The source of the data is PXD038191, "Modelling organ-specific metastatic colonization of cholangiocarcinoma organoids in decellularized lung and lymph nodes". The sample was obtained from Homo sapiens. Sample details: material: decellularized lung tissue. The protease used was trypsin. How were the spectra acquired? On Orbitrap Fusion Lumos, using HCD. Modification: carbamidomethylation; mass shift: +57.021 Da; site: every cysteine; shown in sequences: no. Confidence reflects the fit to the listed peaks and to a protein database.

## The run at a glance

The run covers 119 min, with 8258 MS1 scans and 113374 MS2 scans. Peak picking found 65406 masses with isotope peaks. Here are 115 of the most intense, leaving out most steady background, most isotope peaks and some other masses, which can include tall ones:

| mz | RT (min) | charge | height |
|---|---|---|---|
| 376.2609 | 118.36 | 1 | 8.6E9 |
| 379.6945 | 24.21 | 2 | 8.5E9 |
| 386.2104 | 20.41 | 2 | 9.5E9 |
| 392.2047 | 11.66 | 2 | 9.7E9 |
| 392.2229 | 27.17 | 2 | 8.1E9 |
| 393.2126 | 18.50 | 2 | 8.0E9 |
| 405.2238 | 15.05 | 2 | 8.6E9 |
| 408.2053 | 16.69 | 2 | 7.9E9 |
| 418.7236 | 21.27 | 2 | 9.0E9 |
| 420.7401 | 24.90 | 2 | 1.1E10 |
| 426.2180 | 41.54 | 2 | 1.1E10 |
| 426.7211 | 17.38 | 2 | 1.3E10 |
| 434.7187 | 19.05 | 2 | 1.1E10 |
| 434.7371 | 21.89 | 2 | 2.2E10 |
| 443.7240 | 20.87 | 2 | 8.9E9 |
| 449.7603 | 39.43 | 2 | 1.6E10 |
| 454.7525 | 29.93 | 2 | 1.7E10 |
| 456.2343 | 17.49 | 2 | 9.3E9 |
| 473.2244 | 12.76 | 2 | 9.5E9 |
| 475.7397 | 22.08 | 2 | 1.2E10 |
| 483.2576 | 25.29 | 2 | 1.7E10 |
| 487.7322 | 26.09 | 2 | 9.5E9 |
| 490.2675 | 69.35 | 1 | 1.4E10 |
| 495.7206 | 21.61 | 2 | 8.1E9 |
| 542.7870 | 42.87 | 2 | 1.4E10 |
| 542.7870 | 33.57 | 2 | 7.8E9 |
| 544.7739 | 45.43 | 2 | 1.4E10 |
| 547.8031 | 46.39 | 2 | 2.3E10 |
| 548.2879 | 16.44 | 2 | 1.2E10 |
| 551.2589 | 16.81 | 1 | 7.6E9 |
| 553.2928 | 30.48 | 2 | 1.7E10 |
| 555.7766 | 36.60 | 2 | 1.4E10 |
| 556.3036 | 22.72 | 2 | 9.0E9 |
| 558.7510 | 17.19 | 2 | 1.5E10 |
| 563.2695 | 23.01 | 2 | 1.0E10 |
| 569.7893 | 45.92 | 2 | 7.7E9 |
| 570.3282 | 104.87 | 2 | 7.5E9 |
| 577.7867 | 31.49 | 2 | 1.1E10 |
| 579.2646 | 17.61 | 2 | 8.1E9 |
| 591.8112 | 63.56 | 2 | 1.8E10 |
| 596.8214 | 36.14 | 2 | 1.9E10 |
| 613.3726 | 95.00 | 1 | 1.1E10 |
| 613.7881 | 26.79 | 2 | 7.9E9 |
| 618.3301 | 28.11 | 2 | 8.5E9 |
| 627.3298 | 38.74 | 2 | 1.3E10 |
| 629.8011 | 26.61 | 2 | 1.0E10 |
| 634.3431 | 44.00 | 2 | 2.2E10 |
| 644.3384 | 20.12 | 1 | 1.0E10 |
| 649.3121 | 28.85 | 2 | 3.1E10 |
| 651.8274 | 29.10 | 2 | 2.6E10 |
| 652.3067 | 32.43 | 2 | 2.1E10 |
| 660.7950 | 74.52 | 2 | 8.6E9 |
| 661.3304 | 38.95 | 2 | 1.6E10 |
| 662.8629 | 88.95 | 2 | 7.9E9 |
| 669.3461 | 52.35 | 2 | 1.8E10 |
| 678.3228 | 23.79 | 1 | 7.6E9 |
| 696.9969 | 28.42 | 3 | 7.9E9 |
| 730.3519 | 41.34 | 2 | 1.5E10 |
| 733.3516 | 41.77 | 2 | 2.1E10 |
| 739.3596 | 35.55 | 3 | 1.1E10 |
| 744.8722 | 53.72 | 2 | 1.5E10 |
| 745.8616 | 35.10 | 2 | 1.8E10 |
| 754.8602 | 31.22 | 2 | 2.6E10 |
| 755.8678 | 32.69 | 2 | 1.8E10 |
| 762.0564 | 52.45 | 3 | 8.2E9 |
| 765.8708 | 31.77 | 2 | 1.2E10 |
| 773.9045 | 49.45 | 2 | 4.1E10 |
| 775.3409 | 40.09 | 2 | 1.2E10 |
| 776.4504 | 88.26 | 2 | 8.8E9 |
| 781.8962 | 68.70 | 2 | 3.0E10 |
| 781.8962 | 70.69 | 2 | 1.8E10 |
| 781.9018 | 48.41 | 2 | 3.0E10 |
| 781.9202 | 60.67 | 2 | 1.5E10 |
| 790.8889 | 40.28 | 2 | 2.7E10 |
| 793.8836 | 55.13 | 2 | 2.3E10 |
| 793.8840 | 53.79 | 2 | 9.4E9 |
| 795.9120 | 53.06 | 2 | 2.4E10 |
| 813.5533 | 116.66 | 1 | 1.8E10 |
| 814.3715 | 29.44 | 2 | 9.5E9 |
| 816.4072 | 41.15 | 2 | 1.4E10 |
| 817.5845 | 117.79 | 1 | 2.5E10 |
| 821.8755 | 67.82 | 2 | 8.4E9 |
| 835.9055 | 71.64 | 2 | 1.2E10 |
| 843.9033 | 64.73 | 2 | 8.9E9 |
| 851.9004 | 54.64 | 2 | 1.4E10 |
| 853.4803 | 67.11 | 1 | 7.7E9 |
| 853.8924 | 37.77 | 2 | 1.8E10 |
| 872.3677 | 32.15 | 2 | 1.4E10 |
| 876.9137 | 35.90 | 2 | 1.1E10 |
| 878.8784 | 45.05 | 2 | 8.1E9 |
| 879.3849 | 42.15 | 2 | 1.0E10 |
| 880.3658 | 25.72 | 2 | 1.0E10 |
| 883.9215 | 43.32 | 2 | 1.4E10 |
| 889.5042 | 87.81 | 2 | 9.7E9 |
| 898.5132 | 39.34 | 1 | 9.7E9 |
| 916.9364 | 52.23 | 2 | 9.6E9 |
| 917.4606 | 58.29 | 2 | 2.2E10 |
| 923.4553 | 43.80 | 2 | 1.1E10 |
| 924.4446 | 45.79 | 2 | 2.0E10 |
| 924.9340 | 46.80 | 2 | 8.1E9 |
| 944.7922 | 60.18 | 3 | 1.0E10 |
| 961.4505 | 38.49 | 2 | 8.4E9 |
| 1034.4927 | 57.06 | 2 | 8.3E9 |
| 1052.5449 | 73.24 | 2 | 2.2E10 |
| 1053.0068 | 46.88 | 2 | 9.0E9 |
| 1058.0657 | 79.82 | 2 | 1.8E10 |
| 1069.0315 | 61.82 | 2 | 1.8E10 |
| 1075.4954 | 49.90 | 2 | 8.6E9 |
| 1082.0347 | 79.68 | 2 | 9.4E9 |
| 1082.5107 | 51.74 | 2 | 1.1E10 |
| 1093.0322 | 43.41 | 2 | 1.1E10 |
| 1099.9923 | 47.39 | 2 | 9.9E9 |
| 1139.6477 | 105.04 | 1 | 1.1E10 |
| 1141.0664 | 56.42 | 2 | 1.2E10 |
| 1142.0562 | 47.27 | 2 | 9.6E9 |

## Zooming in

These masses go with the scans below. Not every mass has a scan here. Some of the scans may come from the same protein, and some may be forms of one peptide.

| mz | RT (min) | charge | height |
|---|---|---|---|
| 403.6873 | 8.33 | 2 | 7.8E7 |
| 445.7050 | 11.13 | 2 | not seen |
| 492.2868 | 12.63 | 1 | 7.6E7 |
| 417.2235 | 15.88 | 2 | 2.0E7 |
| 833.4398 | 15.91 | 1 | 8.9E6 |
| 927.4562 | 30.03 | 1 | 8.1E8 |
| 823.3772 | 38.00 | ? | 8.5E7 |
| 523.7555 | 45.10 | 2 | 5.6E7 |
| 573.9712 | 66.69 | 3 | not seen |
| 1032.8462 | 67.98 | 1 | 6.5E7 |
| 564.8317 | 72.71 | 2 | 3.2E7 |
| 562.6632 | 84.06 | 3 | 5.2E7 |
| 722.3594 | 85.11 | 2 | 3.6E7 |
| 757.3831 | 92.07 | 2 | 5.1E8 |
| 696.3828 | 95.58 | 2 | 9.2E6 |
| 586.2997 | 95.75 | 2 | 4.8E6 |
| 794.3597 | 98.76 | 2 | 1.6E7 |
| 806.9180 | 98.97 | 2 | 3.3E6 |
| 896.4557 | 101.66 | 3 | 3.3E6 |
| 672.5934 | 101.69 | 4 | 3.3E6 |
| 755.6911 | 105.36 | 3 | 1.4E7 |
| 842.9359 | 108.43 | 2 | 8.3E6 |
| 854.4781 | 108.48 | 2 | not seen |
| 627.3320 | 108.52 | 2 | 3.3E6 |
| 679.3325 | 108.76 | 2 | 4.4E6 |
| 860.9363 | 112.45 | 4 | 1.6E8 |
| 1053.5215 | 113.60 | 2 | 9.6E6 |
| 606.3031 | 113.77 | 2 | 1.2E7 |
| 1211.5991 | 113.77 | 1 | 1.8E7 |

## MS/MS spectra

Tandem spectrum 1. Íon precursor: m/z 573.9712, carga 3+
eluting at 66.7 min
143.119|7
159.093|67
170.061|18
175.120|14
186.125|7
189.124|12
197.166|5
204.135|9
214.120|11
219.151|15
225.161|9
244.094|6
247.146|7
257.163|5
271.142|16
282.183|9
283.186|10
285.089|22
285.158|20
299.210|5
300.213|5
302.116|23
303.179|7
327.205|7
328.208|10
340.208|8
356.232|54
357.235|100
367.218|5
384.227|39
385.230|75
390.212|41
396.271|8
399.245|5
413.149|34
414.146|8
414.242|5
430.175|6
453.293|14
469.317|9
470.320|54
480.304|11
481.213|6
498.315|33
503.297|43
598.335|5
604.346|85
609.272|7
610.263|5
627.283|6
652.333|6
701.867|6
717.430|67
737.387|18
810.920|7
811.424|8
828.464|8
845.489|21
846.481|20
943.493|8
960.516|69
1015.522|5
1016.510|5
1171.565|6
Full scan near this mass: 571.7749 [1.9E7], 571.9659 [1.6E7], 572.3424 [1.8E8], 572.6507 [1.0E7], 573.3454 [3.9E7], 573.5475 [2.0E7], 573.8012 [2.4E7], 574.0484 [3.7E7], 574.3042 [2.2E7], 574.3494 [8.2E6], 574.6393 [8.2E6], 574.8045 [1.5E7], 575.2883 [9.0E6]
Match: VFAVGVRN(deam)IDSEEVGK, 55%
Source protein: Collagen alpha-3(VI) chain (COL6A3, P12111), if the peptide is right
Matched peaks:
186.13  y2-H2O
204.14  y2
219.15  a2
247.15  b2
399.25  b4-H2O
414.24  y4-H2O
652.33  y12++
701.87  y13++
737.39  y14++
810.92  y15++
811.42  y15++ 13C

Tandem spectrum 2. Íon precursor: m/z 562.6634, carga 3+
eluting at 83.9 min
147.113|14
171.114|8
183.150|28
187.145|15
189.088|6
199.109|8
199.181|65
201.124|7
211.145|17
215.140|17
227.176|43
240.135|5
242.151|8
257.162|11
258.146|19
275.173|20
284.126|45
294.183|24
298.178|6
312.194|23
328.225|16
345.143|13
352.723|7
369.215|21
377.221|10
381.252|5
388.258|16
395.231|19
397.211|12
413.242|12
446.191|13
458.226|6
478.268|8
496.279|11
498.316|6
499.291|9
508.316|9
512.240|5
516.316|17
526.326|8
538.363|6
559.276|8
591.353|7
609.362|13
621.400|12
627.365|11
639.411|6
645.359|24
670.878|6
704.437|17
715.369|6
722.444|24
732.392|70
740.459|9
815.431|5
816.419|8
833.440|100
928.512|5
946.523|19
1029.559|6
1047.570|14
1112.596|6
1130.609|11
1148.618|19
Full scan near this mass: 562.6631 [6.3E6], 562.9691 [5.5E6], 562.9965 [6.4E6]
Match: LLTPITTLTSEQIQK, 99%
Source protein: Collagen alpha-3(VI) chain (COL6A3, P12111)
Matched peaks:
147.11  y1
171.11  internal TP-CO
183.15  internal PI-CO
187.15  internal LT-CO
189.09  internal TS
199.11  internal TP
199.18  a2
211.15  internal PI
215.14  internal LT
227.18  b2
242.15  internal QI
257.16  y2-H2O
258.15  y2-NH3
275.17  y2
294.18  internal LTP-H2O
312.19  internal LTP
328.23  b3
345.14  internal SEQ
388.26  y3
413.24  internal TPIT
446.19  internal TSEQ
458.23  internal SEQI
499.29  y4-NH3
516.32  y4
526.33  internal PITTL
538.36  b5
621.40  b6-H2O
639.41  b6
645.36  y5
670.88  y12-H2O++
715.37  y6-NH3
722.44  b7-H2O
732.39  y6
740.46  b7
815.43  y7-H2O
816.42  y7-NH3
833.44  y7
928.51  y8-H2O
946.52  y8
1029.56  y9-H2O
1047.57  y9
1130.61  y10-H2O
1148.62  y10

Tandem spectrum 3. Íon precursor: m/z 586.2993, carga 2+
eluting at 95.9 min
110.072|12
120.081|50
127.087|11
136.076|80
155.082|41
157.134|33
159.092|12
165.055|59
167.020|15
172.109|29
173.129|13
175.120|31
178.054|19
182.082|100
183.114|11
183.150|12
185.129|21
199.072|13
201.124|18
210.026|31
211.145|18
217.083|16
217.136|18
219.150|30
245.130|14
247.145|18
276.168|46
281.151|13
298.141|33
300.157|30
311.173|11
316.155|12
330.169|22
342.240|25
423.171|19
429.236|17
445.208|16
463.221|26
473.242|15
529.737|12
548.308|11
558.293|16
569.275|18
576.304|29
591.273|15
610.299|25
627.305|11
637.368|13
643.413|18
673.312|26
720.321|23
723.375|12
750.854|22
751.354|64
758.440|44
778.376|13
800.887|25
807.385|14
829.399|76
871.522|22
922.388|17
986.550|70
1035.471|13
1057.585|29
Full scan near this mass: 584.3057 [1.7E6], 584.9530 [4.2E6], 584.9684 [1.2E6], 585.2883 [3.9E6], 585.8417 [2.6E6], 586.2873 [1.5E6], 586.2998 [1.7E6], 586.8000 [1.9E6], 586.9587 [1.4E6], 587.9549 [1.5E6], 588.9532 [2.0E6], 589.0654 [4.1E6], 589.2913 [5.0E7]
Match: FVSEIVDTVY, 99%
Source protein: Collagen alpha-3(VI) chain (COL6A3, P12111)
Matched peaks:
120.08  imm(F)
136.08  imm(Y)
182.08  y1
219.15  a2
247.15  b2
281.15  y2
330.17  internal SEI
429.24  internal VSEI
445.21  b4-H2O
463.22  b4
548.31  a5
558.29  b5-H2O
576.30  b5

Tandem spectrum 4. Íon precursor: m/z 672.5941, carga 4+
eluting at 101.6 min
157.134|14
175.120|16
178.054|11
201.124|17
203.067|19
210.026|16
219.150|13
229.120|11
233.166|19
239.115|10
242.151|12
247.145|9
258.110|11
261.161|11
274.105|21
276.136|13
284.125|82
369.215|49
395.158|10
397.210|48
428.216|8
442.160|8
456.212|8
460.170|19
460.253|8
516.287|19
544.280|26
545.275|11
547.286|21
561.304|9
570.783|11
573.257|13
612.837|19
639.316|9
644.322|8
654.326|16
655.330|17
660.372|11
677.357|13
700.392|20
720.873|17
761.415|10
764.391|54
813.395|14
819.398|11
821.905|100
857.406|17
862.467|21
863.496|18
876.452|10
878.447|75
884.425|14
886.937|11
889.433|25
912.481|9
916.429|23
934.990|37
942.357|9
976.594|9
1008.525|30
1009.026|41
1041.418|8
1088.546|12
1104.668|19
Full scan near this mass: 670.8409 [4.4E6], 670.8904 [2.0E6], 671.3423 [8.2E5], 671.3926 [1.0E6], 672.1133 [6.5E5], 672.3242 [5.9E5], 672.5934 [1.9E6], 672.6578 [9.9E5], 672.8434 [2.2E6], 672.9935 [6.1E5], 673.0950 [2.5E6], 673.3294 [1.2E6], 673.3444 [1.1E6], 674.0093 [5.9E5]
Match: SDAADIVFLIDSSEGVRPDGFAHIR, 99%
Source protein: Collagen alpha-3(VI) chain (COL6A3, P12111)
Matched peaks:
175.12  y1
203.07  b2
258.11  internal DAA
274.11  b3
276.14  internal GFA
442.16  b5-H2O
460.17  b5
573.26  b6
612.84  y11++
677.36  y12++
700.39  y6
720.87  y13++
764.39  y14++
813.40  y15-NH3++
819.40  b8
821.91  y15++
878.45  y16++
912.48  y8
934.99  y17++
1008.53  y18++
1009.03  y18++ 13C

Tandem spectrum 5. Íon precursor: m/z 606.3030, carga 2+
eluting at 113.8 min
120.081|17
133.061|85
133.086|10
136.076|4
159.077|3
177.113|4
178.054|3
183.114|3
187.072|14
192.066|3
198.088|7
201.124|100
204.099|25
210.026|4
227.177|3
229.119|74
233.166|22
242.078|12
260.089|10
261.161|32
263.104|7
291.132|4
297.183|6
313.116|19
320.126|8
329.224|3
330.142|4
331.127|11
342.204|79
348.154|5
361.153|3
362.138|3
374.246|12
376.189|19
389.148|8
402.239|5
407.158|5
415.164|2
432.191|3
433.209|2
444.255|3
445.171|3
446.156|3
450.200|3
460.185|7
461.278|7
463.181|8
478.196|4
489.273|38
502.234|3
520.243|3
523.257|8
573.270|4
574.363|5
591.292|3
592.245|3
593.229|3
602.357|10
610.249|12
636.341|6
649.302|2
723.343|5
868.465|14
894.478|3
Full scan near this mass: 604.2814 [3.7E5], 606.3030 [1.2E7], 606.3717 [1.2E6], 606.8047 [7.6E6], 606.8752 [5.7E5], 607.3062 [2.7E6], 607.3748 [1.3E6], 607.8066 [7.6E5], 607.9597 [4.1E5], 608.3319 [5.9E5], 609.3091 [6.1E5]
Match: DILFLFDGSAN, 99%
Source protein: Collagen alpha-3(VI) chain (COL6A3, P12111)
Matched peaks:
120.08  imm(F)
133.06  y1
159.08  internal SA
187.07  y2-NH3
201.12  a2
204.10  y2
227.18  internal IL
229.12  b2
233.17  internal LF-CO
242.08  internal DGS-H2O
260.09  internal DGS
261.16  internal LF
263.10  internal FD
291.13  y3
320.13  internal FDG
330.14  y4-H2O
331.13  y4-NH3
342.20  b3
348.15  y4
374.25  internal ILF
376.19  internal LFD
407.16  internal FDGS
433.21  internal LFDG
445.17  y5-H2O
446.16  y5-NH3
461.28  a4
463.18  y5
489.27  b4
523.26  internal FLFD
574.36  a5
592.25  y6-H2O
593.23  y6-NH3
602.36  b5
610.25  y6

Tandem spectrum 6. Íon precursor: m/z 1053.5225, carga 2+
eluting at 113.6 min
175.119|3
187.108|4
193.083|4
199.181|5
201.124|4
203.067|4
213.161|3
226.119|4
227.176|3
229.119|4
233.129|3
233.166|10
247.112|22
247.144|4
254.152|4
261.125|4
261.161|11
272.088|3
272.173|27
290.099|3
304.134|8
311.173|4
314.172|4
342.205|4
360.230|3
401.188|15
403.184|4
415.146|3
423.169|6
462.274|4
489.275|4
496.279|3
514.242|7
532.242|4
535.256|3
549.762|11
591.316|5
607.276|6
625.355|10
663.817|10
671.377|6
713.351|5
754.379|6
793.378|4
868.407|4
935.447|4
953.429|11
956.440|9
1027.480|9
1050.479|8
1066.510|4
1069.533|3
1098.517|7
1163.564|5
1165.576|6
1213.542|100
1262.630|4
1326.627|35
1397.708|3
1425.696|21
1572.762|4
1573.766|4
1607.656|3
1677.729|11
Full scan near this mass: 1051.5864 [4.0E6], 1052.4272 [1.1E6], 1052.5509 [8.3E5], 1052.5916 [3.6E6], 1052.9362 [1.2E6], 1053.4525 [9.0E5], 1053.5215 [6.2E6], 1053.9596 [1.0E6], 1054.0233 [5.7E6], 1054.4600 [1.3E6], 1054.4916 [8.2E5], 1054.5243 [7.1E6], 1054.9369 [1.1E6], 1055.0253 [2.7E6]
Match: YPPPAVESDAADIVFLIDSS, 95%
Source protein: Collagen alpha-3(VI) chain (COL6A3, P12111)
Matched peaks:
193.08  y2
199.18  internal LI-CO
201.12  internal VE-CO
203.07  internal SD
213.16  internal IV
227.18  internal LI
229.12  internal VE
233.13  a2
233.17  internal FL-CO
247.14  internal VF
261.13  b2
261.16  internal FL
290.10  y3-H2O
342.21  internal LID
360.23  internal IVF
403.18  y4-H2O
462.27  internal PPPAV
489.28  internal FLID
591.32  internal PPPAVE
754.38  b7
956.44  b9
1027.48  b10
1098.52  b11
1213.54  b12
1326.63  b13
1397.71  a14
1425.70  b14
1572.76  b15
1573.77  b15 13C

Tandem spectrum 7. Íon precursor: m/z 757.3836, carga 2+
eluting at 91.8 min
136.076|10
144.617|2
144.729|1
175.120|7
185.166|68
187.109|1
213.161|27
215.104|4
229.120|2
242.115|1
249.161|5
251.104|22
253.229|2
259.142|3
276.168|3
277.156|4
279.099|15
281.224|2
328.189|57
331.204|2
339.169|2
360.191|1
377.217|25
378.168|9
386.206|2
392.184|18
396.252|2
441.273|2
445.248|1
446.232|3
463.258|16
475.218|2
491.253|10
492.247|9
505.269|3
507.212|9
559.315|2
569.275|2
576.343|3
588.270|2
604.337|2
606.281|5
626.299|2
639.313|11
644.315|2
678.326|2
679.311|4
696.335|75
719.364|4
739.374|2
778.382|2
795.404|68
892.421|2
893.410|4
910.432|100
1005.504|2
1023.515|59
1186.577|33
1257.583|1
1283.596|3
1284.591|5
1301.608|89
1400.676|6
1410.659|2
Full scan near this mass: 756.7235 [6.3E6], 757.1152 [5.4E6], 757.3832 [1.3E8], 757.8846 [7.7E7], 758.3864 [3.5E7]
Match: LVDYLDVGFDTTR, 99%
Source protein: Collagen alpha-3(VI) chain (COL6A3, P12111)
Matched peaks:
136.08  imm(Y)
175.12  y1
185.17  a2
187.11  internal VD-CO
213.16  b2
215.10  internal VD
229.12  internal LD
249.16  internal YL-CO
251.10  internal DY-CO
259.14  y2-NH3
276.17  y2
277.16  internal YL
279.10  internal DY
328.19  b3
360.19  y3-NH3
377.22  y3
378.17  internal VDY
392.18  internal DYL
463.26  a4
475.22  y4-NH3
491.25  b4
492.25  y4
507.21  internal DYLD
576.34  a5
604.34  b5
639.31  y5
678.33  y6-H2O
679.31  y6-NH3
696.34  y6
719.36  b6
778.38  y7-NH3
795.40  y7
892.42  y8-H2O
893.41  y8-NH3
910.43  y8
1005.50  y9-H2O
1023.52  y9
1186.58  y10
1283.60  y11-H2O
1284.59  y11-NH3
1301.61  y11
1400.68  y12

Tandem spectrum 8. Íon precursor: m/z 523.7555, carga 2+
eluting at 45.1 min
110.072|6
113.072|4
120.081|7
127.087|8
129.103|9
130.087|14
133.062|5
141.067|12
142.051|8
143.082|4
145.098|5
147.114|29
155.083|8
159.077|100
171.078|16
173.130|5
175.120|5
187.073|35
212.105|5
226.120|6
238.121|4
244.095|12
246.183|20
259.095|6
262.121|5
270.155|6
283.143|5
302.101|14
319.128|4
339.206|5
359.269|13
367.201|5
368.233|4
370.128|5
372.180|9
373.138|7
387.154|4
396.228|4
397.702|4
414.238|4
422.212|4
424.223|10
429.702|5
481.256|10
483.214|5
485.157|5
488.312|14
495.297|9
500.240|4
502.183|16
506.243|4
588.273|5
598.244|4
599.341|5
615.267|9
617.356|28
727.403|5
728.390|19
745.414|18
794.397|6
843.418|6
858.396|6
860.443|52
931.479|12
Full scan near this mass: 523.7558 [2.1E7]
Match: N(deam)ADQEELVK, 98%
Source protein: Collagen alpha-3(VI) chain (COL6A3, P12111)
Matched peaks:
129.10  y1-H2O
130.09  y1-NH3
147.11  y1
159.08  a2
187.07  b2
244.10  internal DQ
246.18  y2
259.10  internal EE
302.10  b3
359.27  y3
372.18  internal EEL
373.14  internal DQE
387.15  internal QEE
422.21  y7-NH3++
488.31  y4
500.24  internal QEEL
502.18  internal DQEE
599.34  y5-H2O
617.36  y5
727.40  y6-H2O
728.39  y6-NH3
745.41  y6
843.42  y7-NH3
860.44  y7
931.48  y8

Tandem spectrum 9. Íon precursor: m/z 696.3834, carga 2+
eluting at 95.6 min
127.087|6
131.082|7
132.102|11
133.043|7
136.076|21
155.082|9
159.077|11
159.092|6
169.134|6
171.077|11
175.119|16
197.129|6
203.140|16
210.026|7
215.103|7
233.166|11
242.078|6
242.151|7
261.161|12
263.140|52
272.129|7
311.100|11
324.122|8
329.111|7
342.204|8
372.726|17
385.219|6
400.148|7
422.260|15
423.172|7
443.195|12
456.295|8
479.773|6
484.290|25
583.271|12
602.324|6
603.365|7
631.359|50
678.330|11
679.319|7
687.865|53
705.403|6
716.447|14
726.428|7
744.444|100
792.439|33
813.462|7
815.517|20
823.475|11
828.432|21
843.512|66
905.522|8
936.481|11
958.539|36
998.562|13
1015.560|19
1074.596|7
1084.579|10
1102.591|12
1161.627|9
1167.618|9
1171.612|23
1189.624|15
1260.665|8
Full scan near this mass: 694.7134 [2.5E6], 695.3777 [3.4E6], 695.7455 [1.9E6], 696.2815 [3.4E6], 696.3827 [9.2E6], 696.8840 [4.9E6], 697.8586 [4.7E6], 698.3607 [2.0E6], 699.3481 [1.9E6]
Match: RDIVFLVDGSSAL, 99%
Source protein: Collagen alpha-3(VI) chain (COL6A3, P12111)
Matched peaks:
131.08  internal SA-CO
132.10  y1
159.08  internal SA
203.14  y2
215.10  internal VD
233.17  internal FL-CO
261.16  internal FL
372.73  b6++
385.22  b3
422.26  b7++
456.30  a4
479.77  b8++
484.29  b4
603.37  a5
631.36  b5
687.87  parent-NH3++
716.45  a6
726.43  b6-H2O
744.44  b6
815.52  a7
843.51  b7
958.54  b8
1015.56  b9
1074.60  a10
1084.58  b10-H2O
1102.59  b10
1161.63  a11
1171.61  b11-H2O
1189.62  b11
1260.67  b12

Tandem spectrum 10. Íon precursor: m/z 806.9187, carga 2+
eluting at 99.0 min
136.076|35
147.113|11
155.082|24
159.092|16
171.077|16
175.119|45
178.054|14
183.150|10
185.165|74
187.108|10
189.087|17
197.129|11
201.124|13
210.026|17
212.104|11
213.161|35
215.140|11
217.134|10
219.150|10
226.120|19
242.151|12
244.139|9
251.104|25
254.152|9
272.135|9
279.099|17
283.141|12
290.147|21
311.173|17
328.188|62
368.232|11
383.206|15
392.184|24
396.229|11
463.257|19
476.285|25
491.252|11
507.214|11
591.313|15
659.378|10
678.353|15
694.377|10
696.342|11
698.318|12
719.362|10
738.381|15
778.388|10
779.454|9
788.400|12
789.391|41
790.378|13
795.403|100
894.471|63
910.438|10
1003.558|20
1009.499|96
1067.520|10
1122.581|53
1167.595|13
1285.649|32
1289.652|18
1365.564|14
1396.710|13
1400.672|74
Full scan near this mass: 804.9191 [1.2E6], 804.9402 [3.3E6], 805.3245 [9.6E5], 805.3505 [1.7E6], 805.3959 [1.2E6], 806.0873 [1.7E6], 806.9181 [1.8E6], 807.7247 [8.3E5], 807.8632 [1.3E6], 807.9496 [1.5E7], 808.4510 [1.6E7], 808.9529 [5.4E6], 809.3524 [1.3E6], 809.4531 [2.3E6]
Compared with scan 7, this peptide measures about 99.07 Da heavier. The peaks in common include that scan's b2, b3, b4 and b6. Moved by the same mass: scan 7's y3 to 476.29 (y4 here), y4 to 591.31 (y5 here), y5 to 738.38 (y6 here), y6 to 795.40 (y7 here), y7 to 894.47 (y8 here).
Match: LVDYLDVGFDTTRV, 99%
Source protein: Collagen alpha-3(VI) chain (COL6A3, P12111)
Matched peaks:
136.08  imm(Y)
185.17  a2
213.16  b2
251.10  internal DY-CO
279.10  internal DY
328.19  b3
392.18  internal DYL
463.26  a4
476.29  y4
491.25  b4
507.21  internal DYLD
591.31  y5
719.36  b6
738.38  y6
795.40  y7
894.47  y8
1009.50  y9
1122.58  y10
1285.65  y11
1400.67  y12

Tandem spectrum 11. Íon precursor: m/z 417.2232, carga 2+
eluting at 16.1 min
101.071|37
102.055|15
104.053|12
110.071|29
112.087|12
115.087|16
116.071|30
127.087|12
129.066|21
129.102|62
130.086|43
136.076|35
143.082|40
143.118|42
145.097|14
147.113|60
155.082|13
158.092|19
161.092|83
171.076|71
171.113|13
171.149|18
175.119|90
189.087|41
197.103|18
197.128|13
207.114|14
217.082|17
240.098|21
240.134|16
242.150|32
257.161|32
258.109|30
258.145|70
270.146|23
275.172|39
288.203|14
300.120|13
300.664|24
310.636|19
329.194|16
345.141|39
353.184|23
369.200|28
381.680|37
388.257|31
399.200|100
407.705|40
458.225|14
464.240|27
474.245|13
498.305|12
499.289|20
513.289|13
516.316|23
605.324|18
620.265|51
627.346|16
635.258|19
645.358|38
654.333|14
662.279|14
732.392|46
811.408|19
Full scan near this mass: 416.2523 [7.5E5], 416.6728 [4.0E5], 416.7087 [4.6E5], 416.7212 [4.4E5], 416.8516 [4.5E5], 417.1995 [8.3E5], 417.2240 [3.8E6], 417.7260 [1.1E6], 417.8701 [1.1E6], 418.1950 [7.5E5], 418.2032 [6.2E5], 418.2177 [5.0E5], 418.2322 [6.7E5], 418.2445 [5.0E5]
Relative to scan 2, this peptide measures about 852.54 Da lighter. Recurring here: that scan's y1, y2, y3, y4, y5 and y6.
Match: TSEQIQK, 99%
Source protein: Collagen alpha-3(VI) chain (COL6A3, P12111)
Matched peaks:
101.07  imm(Q)
102.06  imm(E)
129.10  y1-H2O
130.09  y1-NH3
147.11  y1
161.09  a2
171.08  b2-H2O
189.09  b2
257.16  y2-H2O
258.15  y2-NH3
275.17  y2
300.12  b3-H2O
345.14  internal SEQ
388.26  y3
458.23  internal SEQI
498.31  y4-H2O
499.29  y4-NH3
516.32  y4
627.35  y5-H2O
645.36  y5
732.39  y6

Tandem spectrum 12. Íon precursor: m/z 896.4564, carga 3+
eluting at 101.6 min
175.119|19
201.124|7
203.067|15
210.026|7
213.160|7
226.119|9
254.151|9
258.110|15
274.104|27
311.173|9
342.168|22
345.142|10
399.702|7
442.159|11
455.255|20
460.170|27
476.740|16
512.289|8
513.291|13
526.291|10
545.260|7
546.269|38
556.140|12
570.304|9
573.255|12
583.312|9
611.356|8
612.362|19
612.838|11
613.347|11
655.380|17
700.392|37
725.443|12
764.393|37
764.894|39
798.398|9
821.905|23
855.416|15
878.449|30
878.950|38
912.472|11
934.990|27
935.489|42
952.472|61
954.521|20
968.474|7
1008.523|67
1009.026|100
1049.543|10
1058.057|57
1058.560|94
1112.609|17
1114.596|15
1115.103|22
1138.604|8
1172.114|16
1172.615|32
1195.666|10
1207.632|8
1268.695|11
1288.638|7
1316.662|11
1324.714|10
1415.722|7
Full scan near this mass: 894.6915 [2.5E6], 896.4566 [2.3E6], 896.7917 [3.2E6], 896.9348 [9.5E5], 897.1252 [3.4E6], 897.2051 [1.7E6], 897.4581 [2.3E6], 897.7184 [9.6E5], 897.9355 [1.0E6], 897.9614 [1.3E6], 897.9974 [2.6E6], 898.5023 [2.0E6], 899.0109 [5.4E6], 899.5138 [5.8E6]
The same neutral mass as scan 4, at another charge and at about the same time. Shared peaks include that scan's y6, y8, y11++, y14++, y15++, y16++, y17++ and y18++.
Match: SDAADIVFLIDSSEGVRPDGFAHIR, 99%
Source protein: Collagen alpha-3(VI) chain (COL6A3, P12111)
Matched peaks:
175.12  y1
203.07  b2
258.11  internal DAA
274.10  b3
345.14  b4
399.70  y7-NH3++
442.16  b5-H2O
460.17  b5
545.26  a6
573.26  b6
612.84  y11++
700.39  y6
764.39  y14++
764.89  y14++ 13C
798.40  y7-NH3
821.91  y15++
878.45  y16++
878.95  y16++ 13C
912.47  y8
934.99  y17++
935.49  y17++ 13C
1008.52  y18++
1009.03  y18++ 13C
1049.54  y19-NH3++
1058.06  y19++
1058.56  y19++ 13C
1114.60  y20++
1115.10  y20++ 13C
1172.11  y21++
1172.62  y21++ 13C
1207.63  y22++

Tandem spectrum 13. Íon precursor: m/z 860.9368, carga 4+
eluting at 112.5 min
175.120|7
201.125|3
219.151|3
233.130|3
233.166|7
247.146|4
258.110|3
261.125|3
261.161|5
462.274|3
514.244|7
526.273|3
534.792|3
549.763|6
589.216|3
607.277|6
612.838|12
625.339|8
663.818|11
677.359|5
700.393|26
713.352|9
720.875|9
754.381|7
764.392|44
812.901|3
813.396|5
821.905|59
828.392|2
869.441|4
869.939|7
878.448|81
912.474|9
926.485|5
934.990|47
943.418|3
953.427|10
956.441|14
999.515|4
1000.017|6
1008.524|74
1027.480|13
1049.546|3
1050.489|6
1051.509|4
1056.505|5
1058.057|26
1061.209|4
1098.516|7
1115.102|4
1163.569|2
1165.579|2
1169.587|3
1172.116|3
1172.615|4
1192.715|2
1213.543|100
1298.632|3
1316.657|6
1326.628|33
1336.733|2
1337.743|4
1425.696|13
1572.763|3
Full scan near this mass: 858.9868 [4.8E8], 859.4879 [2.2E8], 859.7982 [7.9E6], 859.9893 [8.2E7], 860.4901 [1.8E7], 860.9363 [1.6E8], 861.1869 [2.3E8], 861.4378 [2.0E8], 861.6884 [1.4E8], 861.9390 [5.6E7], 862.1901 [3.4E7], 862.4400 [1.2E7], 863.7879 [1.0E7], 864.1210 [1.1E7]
Relative to scan 12, the neutral mass is about 753.37 Da heavier. Shared peaks include that scan's y11++, y14++, y15++, y16++, y17++, y18++, y19++ and y21++. Shifted by that mass: scan 12's b2 to 956.44 (b9 here), b3 to 1027.48 (b10 here), b4 to 1098.52 (b11 here), b5 to 1213.54 (b12 here), b6 to 1326.63 (b13 here).
Match: PYPPAVESDAADIVFLIDSSEGVRPDGFAHIR, 50%; alternatively YPPPAVESDAADIVFLIDSSEGVRPDGFAHIR, 20%
The peaks leave doubt about the order of one residue pair.
Matched peaks, taking the likeliest candidate:
175.12  y1
219.15  internal VF-CO
233.13  a2
233.17  internal FL-CO
247.15  internal VF
258.11  internal DAA
261.13  b2
261.16  internal FL
526.27  b5
534.79  y9++
612.84  y11++
625.34  b6
677.36  y12++
700.39  y6
720.88  y13++
754.38  b7
764.39  y14++
812.90  y15-H2O++
813.40  y15-NH3++
821.91  y15++
869.44  y16-H2O++
869.94  y16-NH3++
878.45  y16++
912.47  y8
926.49  y17-NH3++
934.99  y17++
956.44  b9
999.52  y18-H2O++
1000.02  y18-NH3++
1008.52  y18++
1027.48  b10
1049.55  y19-NH3++
1058.06  y19++
1098.52  b11
1172.12  y21++
1172.62  y21++ 13C
1213.54  b12
1298.63  a13
1326.63  b13
1425.70  b14
1572.76  b15

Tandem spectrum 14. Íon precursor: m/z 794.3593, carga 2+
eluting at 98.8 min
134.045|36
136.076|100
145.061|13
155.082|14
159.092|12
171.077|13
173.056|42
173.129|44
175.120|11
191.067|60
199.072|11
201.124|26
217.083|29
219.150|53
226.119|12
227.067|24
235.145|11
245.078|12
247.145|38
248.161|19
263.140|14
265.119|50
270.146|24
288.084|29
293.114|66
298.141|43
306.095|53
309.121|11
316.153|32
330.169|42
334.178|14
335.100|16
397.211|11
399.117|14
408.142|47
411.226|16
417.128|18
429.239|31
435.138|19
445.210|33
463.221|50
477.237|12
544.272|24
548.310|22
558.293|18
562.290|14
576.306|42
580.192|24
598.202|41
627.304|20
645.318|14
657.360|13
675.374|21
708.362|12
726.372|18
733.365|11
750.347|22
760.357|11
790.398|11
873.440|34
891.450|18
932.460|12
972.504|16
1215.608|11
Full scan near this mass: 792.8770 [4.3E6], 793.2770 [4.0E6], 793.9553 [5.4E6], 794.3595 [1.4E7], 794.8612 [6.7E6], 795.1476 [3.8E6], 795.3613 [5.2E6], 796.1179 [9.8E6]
Compared with scan 3, this peptide measures about 416.12 Da heavier. Recurring here: scan 3's b2, b4 and b5. Shifted by that mass: scan 3's y1 to 598.20 (y5 here).
Match: FVSEIVDTVYEDGD, 99%
Source protein: Collagen alpha-3(VI) chain (COL6A3, P12111)
Matched peaks:
134.05  y1
136.08  imm(Y)
173.06  y2-H2O
173.13  internal TV-CO
191.07  y2
199.07  internal SE-H2O
201.12  internal TV
217.08  internal SE
219.15  a2
227.07  internal ED-H2O
235.15  internal VY-CO
245.08  internal ED
247.15  b2
263.14  internal VY
265.12  internal YE-CO
288.08  y3-H2O
293.11  internal YE
298.14  internal VSE-H2O
306.10  y3
316.15  internal VSE
330.17  internal SEI
334.18  b3
408.14  internal YED
417.13  y4-H2O
429.24  internal VSEI
435.14  y4
445.21  b4-H2O
463.22  b4
548.31  a5
558.29  b5-H2O
576.31  b5
580.19  y5-H2O
598.20  y5
657.36  b6-H2O
675.37  b6
790.40  b7
873.44  b8-H2O
891.45  b8
972.50  b9-H2O

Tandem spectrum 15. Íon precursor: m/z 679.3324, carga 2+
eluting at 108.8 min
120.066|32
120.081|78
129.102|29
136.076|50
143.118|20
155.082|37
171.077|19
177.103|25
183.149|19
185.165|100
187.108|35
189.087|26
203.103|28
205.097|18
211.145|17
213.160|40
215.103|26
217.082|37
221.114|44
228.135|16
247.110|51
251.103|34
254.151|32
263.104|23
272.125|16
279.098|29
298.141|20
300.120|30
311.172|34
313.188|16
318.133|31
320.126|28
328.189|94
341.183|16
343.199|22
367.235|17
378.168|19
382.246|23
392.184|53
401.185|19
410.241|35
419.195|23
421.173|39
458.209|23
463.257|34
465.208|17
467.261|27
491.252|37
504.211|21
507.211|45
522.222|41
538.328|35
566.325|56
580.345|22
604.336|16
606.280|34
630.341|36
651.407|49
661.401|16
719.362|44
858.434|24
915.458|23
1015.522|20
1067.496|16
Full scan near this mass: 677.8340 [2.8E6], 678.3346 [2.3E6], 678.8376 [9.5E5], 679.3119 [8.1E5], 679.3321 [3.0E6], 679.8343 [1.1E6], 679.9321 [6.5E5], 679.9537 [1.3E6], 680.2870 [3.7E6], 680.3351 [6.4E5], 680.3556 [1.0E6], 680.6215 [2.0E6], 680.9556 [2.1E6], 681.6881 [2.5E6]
Against scan 7, the neutral mass is about 156.10 Da lighter. The peaks in common include that scan's b2, b3, b4, b5 and b6. Moved by the same mass: that scan's y2 to 120.07 (y1 here), y3 to 221.11 (y2 here).
Match: LVDYLDVGFDTT, 99%
Source protein: Collagen alpha-3(VI) chain (COL6A3, P12111)
Matched peaks:
120.07  y1
120.08  imm(F)
136.08  imm(Y)
185.17  a2
203.10  y2-H2O
213.16  b2
221.11  y2
272.13  internal DVG
318.13  y3-H2O
320.13  internal GFD
328.19  b3
378.17  internal VDY
392.18  internal DYL
419.20  internal DVGF
421.17  internal GFDT
463.26  a4
491.25  b4
507.21  internal DYLD
522.22  y5-H2O
604.34  b5
719.36  b6

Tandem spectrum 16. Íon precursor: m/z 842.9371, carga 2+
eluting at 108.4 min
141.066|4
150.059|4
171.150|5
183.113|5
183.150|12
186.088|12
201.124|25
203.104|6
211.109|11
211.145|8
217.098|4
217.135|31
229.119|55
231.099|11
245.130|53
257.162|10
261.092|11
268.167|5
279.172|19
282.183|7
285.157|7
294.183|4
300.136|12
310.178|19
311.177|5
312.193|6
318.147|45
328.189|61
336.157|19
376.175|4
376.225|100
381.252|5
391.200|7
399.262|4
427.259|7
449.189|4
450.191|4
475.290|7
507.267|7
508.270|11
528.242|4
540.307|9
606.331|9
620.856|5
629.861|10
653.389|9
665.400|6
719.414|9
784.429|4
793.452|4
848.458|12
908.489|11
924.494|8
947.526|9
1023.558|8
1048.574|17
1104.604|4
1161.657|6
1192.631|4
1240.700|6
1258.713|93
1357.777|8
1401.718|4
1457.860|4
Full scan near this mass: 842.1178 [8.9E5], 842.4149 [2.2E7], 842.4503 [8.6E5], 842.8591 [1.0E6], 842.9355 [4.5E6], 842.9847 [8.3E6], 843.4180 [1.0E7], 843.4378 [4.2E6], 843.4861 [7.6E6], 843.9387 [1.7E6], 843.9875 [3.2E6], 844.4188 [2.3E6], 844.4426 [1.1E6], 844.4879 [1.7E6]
Match: GGAVPIGIGIGNADITEM, 55%
Source protein: Collagen alpha-3(VI) chain (COL6A3, P12111), if the peptide is right
Matched peaks:
150.06  y1
186.09  b3
257.16  a4
261.09  y2-H2O
285.16  b4
665.40  b8
1192.63  b14

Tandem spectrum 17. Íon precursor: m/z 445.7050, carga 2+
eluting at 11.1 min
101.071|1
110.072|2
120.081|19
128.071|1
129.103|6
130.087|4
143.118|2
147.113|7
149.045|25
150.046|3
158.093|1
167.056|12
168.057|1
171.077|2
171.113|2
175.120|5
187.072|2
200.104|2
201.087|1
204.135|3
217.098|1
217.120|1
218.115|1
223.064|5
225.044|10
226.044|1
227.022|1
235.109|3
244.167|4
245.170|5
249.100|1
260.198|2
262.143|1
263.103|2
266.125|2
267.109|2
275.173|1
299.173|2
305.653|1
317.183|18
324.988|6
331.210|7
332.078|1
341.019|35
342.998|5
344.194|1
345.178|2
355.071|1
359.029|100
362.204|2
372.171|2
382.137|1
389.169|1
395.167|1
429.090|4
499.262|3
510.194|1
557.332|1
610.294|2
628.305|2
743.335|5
Match: FDEHQSK, 90%
Source protein: Collagen alpha-3(VI) chain (COL6A3, P12111)
Matched peaks:
101.07  imm(Q)
110.07  imm(H)
120.08  imm(F)
129.10  y1-H2O
130.09  y1-NH3
147.11  y1
217.12  y2-NH3
235.11  a2
263.10  b2
305.65  y5-H2O++
344.19  y3-H2O
345.18  y3-NH3
362.20  y3
372.17  y6++
499.26  y4
610.29  y5-H2O
628.31  y5
743.34  y6

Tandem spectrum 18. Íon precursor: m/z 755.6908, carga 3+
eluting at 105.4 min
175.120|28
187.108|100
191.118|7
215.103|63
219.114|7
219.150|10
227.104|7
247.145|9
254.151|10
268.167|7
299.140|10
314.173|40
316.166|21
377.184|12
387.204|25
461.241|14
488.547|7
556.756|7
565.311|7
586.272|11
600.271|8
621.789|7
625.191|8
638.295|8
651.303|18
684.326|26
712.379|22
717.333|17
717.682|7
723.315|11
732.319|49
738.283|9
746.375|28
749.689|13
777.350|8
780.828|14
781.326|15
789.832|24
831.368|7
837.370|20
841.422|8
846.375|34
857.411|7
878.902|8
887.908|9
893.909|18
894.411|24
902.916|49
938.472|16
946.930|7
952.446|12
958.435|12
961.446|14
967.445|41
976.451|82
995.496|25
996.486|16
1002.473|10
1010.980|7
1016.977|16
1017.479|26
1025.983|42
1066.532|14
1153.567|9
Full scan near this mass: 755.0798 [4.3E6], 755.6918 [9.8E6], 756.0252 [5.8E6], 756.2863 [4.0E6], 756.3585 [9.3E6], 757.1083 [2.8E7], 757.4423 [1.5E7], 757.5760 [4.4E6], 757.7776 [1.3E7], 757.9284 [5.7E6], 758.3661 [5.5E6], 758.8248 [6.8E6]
Match: DVVFLIDGSQSAGPEFQYVR, carrying a calcium ion in place of two protons (+37.947 Da) at an undetermined site, 90%
Source protein: Collagen alpha-3(VI) chain (COL6A3, P12111)
Matched peaks:
175.12  y1
187.11  a2
215.10  b2
219.15  internal VF-CO
227.10  internal PE
247.15  internal VF
314.17  b3
461.24  b4
565.31  y4
651.30  y17+++
684.33  y18+++
712.38  y5
749.69  parent-H2O+++
780.83  y14-H2O++
781.33  y14-H2O++ 13C
789.83  y14++
837.37  y15-H2O++
841.42  y6
846.38  y15++
893.91  y16-H2O++
894.41  y16-NH3++
902.92  y16++
938.47  y7
967.45  y17-H2O++
976.45  y17++
995.50  y8
1016.98  y18-H2O++
1017.48  y18-NH3++
1025.98  y18++
1066.53  y9
1153.57  y10

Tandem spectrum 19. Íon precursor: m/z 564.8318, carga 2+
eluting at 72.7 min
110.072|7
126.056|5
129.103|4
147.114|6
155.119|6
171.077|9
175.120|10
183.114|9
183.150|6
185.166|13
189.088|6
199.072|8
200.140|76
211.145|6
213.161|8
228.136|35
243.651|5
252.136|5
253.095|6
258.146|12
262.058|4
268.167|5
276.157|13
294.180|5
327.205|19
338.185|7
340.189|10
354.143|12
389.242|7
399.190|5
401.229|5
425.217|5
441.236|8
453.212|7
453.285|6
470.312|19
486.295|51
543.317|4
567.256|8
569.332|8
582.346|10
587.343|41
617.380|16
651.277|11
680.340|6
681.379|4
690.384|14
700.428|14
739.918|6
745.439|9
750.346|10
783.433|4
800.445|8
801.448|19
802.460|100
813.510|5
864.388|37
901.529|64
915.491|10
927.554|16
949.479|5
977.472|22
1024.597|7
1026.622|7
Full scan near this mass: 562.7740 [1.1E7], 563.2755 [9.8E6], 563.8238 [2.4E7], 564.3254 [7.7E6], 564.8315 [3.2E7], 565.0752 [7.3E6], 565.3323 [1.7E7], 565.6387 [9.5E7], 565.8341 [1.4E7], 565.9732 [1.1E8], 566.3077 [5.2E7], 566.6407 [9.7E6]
Match: NLVGQFPVVR, 99%
Source protein: Collagen alpha-3(VI) chain (COL6A3, P12111)
Matched peaks:
175.12  y1
200.14  a2
228.14  b2
327.21  b3
453.29  y4-NH3
470.31  y4
617.38  y5
745.44  y6
802.46  y7
901.53  y8

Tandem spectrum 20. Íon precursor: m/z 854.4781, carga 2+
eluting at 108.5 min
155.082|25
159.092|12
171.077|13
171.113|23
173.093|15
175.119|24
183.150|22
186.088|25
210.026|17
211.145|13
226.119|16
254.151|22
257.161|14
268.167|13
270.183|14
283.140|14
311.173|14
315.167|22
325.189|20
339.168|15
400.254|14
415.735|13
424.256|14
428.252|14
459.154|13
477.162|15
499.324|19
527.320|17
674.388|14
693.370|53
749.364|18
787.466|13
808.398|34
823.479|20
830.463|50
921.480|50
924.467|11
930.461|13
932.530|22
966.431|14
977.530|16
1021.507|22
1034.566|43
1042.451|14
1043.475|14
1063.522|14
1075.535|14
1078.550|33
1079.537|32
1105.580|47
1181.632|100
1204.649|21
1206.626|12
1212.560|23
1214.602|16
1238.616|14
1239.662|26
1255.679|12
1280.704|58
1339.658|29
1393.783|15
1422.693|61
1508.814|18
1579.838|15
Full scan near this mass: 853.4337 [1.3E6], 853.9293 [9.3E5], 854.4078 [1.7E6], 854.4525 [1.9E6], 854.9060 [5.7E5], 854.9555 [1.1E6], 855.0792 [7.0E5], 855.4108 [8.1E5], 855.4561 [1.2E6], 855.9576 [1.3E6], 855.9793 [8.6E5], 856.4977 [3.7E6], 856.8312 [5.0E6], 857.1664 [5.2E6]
Match: KADIVFLLDGSINFR, 99%
Source protein: Collagen alpha-3(VI) chain (COL6A3, P12111)
Matched peaks:
175.12  y1
315.17  b3
400.25  a4
428.25  b4
499.32  a5
527.32  b5
674.39  b6
693.37  y6
787.47  b7
808.40  y7
921.48  y8
1034.57  y9
1181.63  y10
1280.70  y11
1393.78  y12
1508.81  y13
1579.84  y14

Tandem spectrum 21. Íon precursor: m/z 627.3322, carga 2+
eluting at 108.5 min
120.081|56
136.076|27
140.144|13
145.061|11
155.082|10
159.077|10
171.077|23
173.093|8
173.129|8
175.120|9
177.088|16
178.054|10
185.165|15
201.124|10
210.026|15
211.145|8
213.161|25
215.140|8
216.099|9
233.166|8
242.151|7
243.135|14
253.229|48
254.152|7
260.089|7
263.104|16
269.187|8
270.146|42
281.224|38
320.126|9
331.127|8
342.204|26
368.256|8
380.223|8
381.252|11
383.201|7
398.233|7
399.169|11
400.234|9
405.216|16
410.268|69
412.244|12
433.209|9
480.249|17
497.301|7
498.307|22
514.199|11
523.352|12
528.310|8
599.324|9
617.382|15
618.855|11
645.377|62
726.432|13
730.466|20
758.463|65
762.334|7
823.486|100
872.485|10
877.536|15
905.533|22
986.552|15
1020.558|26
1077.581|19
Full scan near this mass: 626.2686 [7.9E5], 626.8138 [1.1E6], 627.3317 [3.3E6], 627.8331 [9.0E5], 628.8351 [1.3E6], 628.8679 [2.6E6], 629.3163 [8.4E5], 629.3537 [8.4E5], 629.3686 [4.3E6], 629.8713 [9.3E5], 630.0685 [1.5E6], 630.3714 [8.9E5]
Match: RDILFLFDGSA, 99%
Source protein: Collagen alpha-3(VI) chain (COL6A3, P12111)
Matched peaks:
120.08  imm(F)
159.08  y2-H2O
177.09  y2
216.10  y3-H2O
260.09  internal DGS
320.13  internal FDG
331.13  y4-H2O
342.20  internal DIL
433.21  internal LFDG
498.31  b4
617.38  a5
645.38  b5
730.47  a6
758.46  b6
877.54  a7
905.53  b7
1020.56  b8
1077.58  b9

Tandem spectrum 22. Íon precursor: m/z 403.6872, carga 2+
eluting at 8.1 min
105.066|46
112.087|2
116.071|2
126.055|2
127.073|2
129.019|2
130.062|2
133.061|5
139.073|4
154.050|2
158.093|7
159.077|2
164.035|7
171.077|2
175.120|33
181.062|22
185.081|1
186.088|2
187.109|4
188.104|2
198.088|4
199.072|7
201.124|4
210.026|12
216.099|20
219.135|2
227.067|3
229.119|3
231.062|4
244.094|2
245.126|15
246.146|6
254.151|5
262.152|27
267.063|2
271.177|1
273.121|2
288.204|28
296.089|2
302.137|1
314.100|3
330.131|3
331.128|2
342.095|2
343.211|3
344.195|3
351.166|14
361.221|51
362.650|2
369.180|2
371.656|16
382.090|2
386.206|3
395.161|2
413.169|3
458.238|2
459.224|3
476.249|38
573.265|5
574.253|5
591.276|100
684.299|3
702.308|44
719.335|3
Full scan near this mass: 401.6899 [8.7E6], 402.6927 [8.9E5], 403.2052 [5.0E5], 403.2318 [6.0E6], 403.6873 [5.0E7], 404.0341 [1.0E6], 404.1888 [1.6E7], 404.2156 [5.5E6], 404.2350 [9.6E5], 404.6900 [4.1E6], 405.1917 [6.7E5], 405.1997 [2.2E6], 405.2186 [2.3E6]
Match: SQDDVSR, 99%
Source protein: Collagen alpha-3(VI) chain (COL6A3, P12111)
Matched peaks:
112.09  imm(R-NH3)
158.09  y1-NH3
175.12  y1
187.11  internal VS
188.10  a2
198.09  b2-H2O
199.07  b2-NH3
216.10  b2
231.06  internal DD
244.09  internal QD
245.13  y2-NH3
262.15  y2
302.14  internal DVS
314.10  b3-NH3
330.13  internal DDV
331.13  b3
343.21  y3-H2O
344.20  y3-NH3
351.17  y6-H2O++
361.22  y3
458.24  y4-H2O
459.22  y4-NH3
476.25  y4
573.27  y5-H2O
574.25  y5-NH3
591.28  y5
702.31  y6-NH3
719.34  y6

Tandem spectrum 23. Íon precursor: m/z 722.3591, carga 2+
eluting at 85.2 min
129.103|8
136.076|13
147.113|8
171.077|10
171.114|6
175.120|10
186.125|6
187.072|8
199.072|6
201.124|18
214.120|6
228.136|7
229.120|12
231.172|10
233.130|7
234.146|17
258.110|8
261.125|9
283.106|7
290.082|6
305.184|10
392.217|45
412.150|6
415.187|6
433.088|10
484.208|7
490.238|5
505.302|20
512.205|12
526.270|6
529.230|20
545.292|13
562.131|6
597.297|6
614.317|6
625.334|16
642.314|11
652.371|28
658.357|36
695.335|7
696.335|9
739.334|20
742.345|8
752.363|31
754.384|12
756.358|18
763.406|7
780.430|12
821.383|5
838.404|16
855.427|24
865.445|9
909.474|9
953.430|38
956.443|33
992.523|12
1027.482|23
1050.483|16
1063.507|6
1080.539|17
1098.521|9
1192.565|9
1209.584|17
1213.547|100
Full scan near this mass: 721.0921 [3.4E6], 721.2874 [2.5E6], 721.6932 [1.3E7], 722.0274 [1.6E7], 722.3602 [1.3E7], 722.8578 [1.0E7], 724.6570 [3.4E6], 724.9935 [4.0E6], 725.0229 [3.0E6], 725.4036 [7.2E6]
Compared with scan 6, this peptide measures about 662.33 Da lighter. Shared peaks include scan 6's b2, b7, b9, b10, b11 and b12.
Match: YPPPAVESDAADIV, 99%
Source protein: Collagen alpha-3(VI) chain (COL6A3, P12111)
Matched peaks:
136.08  imm(Y)
231.17  y2
233.13  a2
258.11  internal DAA
261.13  b2
526.27  b5
625.33  b6
754.38  b7
956.44  b9
1027.48  b10
1098.52  b11
1213.55  b12

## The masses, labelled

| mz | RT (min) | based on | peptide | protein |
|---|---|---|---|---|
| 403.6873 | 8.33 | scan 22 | SQDDVSR | COL6A3 |
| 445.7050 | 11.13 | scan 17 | FDEHQSK | COL6A3 |
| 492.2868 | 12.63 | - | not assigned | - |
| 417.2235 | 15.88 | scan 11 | TSEQIQK | COL6A3 |
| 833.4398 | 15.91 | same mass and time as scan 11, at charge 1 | TSEQIQK | COL6A3 |
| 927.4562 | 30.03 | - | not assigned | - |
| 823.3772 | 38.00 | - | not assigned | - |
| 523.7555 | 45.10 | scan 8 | N(deam)ADQEELVK | COL6A3 |
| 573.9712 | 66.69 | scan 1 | VFAVGVRN(deam)IDSEEVGK (uncertain) | COL6A3, if the peptide is right |
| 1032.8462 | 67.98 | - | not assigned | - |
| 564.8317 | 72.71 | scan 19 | NLVGQFPVVR | COL6A3 |
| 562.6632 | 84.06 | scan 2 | LLTPITTLTSEQIQK | COL6A3 |
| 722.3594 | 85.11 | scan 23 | YPPPAVESDAADIV | COL6A3 |
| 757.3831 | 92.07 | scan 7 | LVDYLDVGFDTTR | COL6A3 |
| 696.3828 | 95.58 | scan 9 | RDIVFLVDGSSAL | COL6A3 |
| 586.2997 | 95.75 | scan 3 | FVSEIVDTVY | COL6A3 |
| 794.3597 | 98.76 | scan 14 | FVSEIVDTVYEDGD | COL6A3 |
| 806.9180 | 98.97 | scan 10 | LVDYLDVGFDTTRV | COL6A3 |
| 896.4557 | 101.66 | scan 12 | SDAADIVFLIDSSEGVRPDGFAHIR | COL6A3 |
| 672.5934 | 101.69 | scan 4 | SDAADIVFLIDSSEGVRPDGFAHIR | COL6A3 |
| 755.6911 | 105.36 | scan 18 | DVVFLIDGSQSAGPEFQYVR plus a calcium ion in place of two protons (+37.947 Da), site not determined | COL6A3 |
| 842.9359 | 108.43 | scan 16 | GGAVPIGIGIGNADITEM (uncertain) | COL6A3, if the peptide is right |
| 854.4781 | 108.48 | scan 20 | KADIVFLLDGSINFR | COL6A3 |
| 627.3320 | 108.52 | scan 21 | RDILFLFDGSA | COL6A3 |
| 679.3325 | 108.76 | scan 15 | LVDYLDVGFDTT | COL6A3 |
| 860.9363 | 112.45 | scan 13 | PYPPAVESDAADIVFLIDSSEGVRPDGFAHIR (uncertain) | - |
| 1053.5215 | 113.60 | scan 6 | YPPPAVESDAADIVFLIDSS | COL6A3 |
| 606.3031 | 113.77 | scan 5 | DILFLFDGSAN | COL6A3 |
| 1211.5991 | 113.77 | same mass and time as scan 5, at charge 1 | DILFLFDGSAN | COL6A3 |

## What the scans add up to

- Scans 2, 3, 4, 5, 6, 7, 8, 9, 10, 11, 12, 14, 15, 17, 18, 19, 20, 21, 22 and 23: 19 peptides of Collagen alpha-3(VI) chain (COL6A3, P12111). These scans cover residues 444-456, 836-856, 890-896, 1233-1252, 1258-1271, 1372-1380, 1404-1418, 1425-1456, 1552-1558, 1637-1651 and 1661-1674 of its 3177 residues. Scans 1 and 16 may belong here too.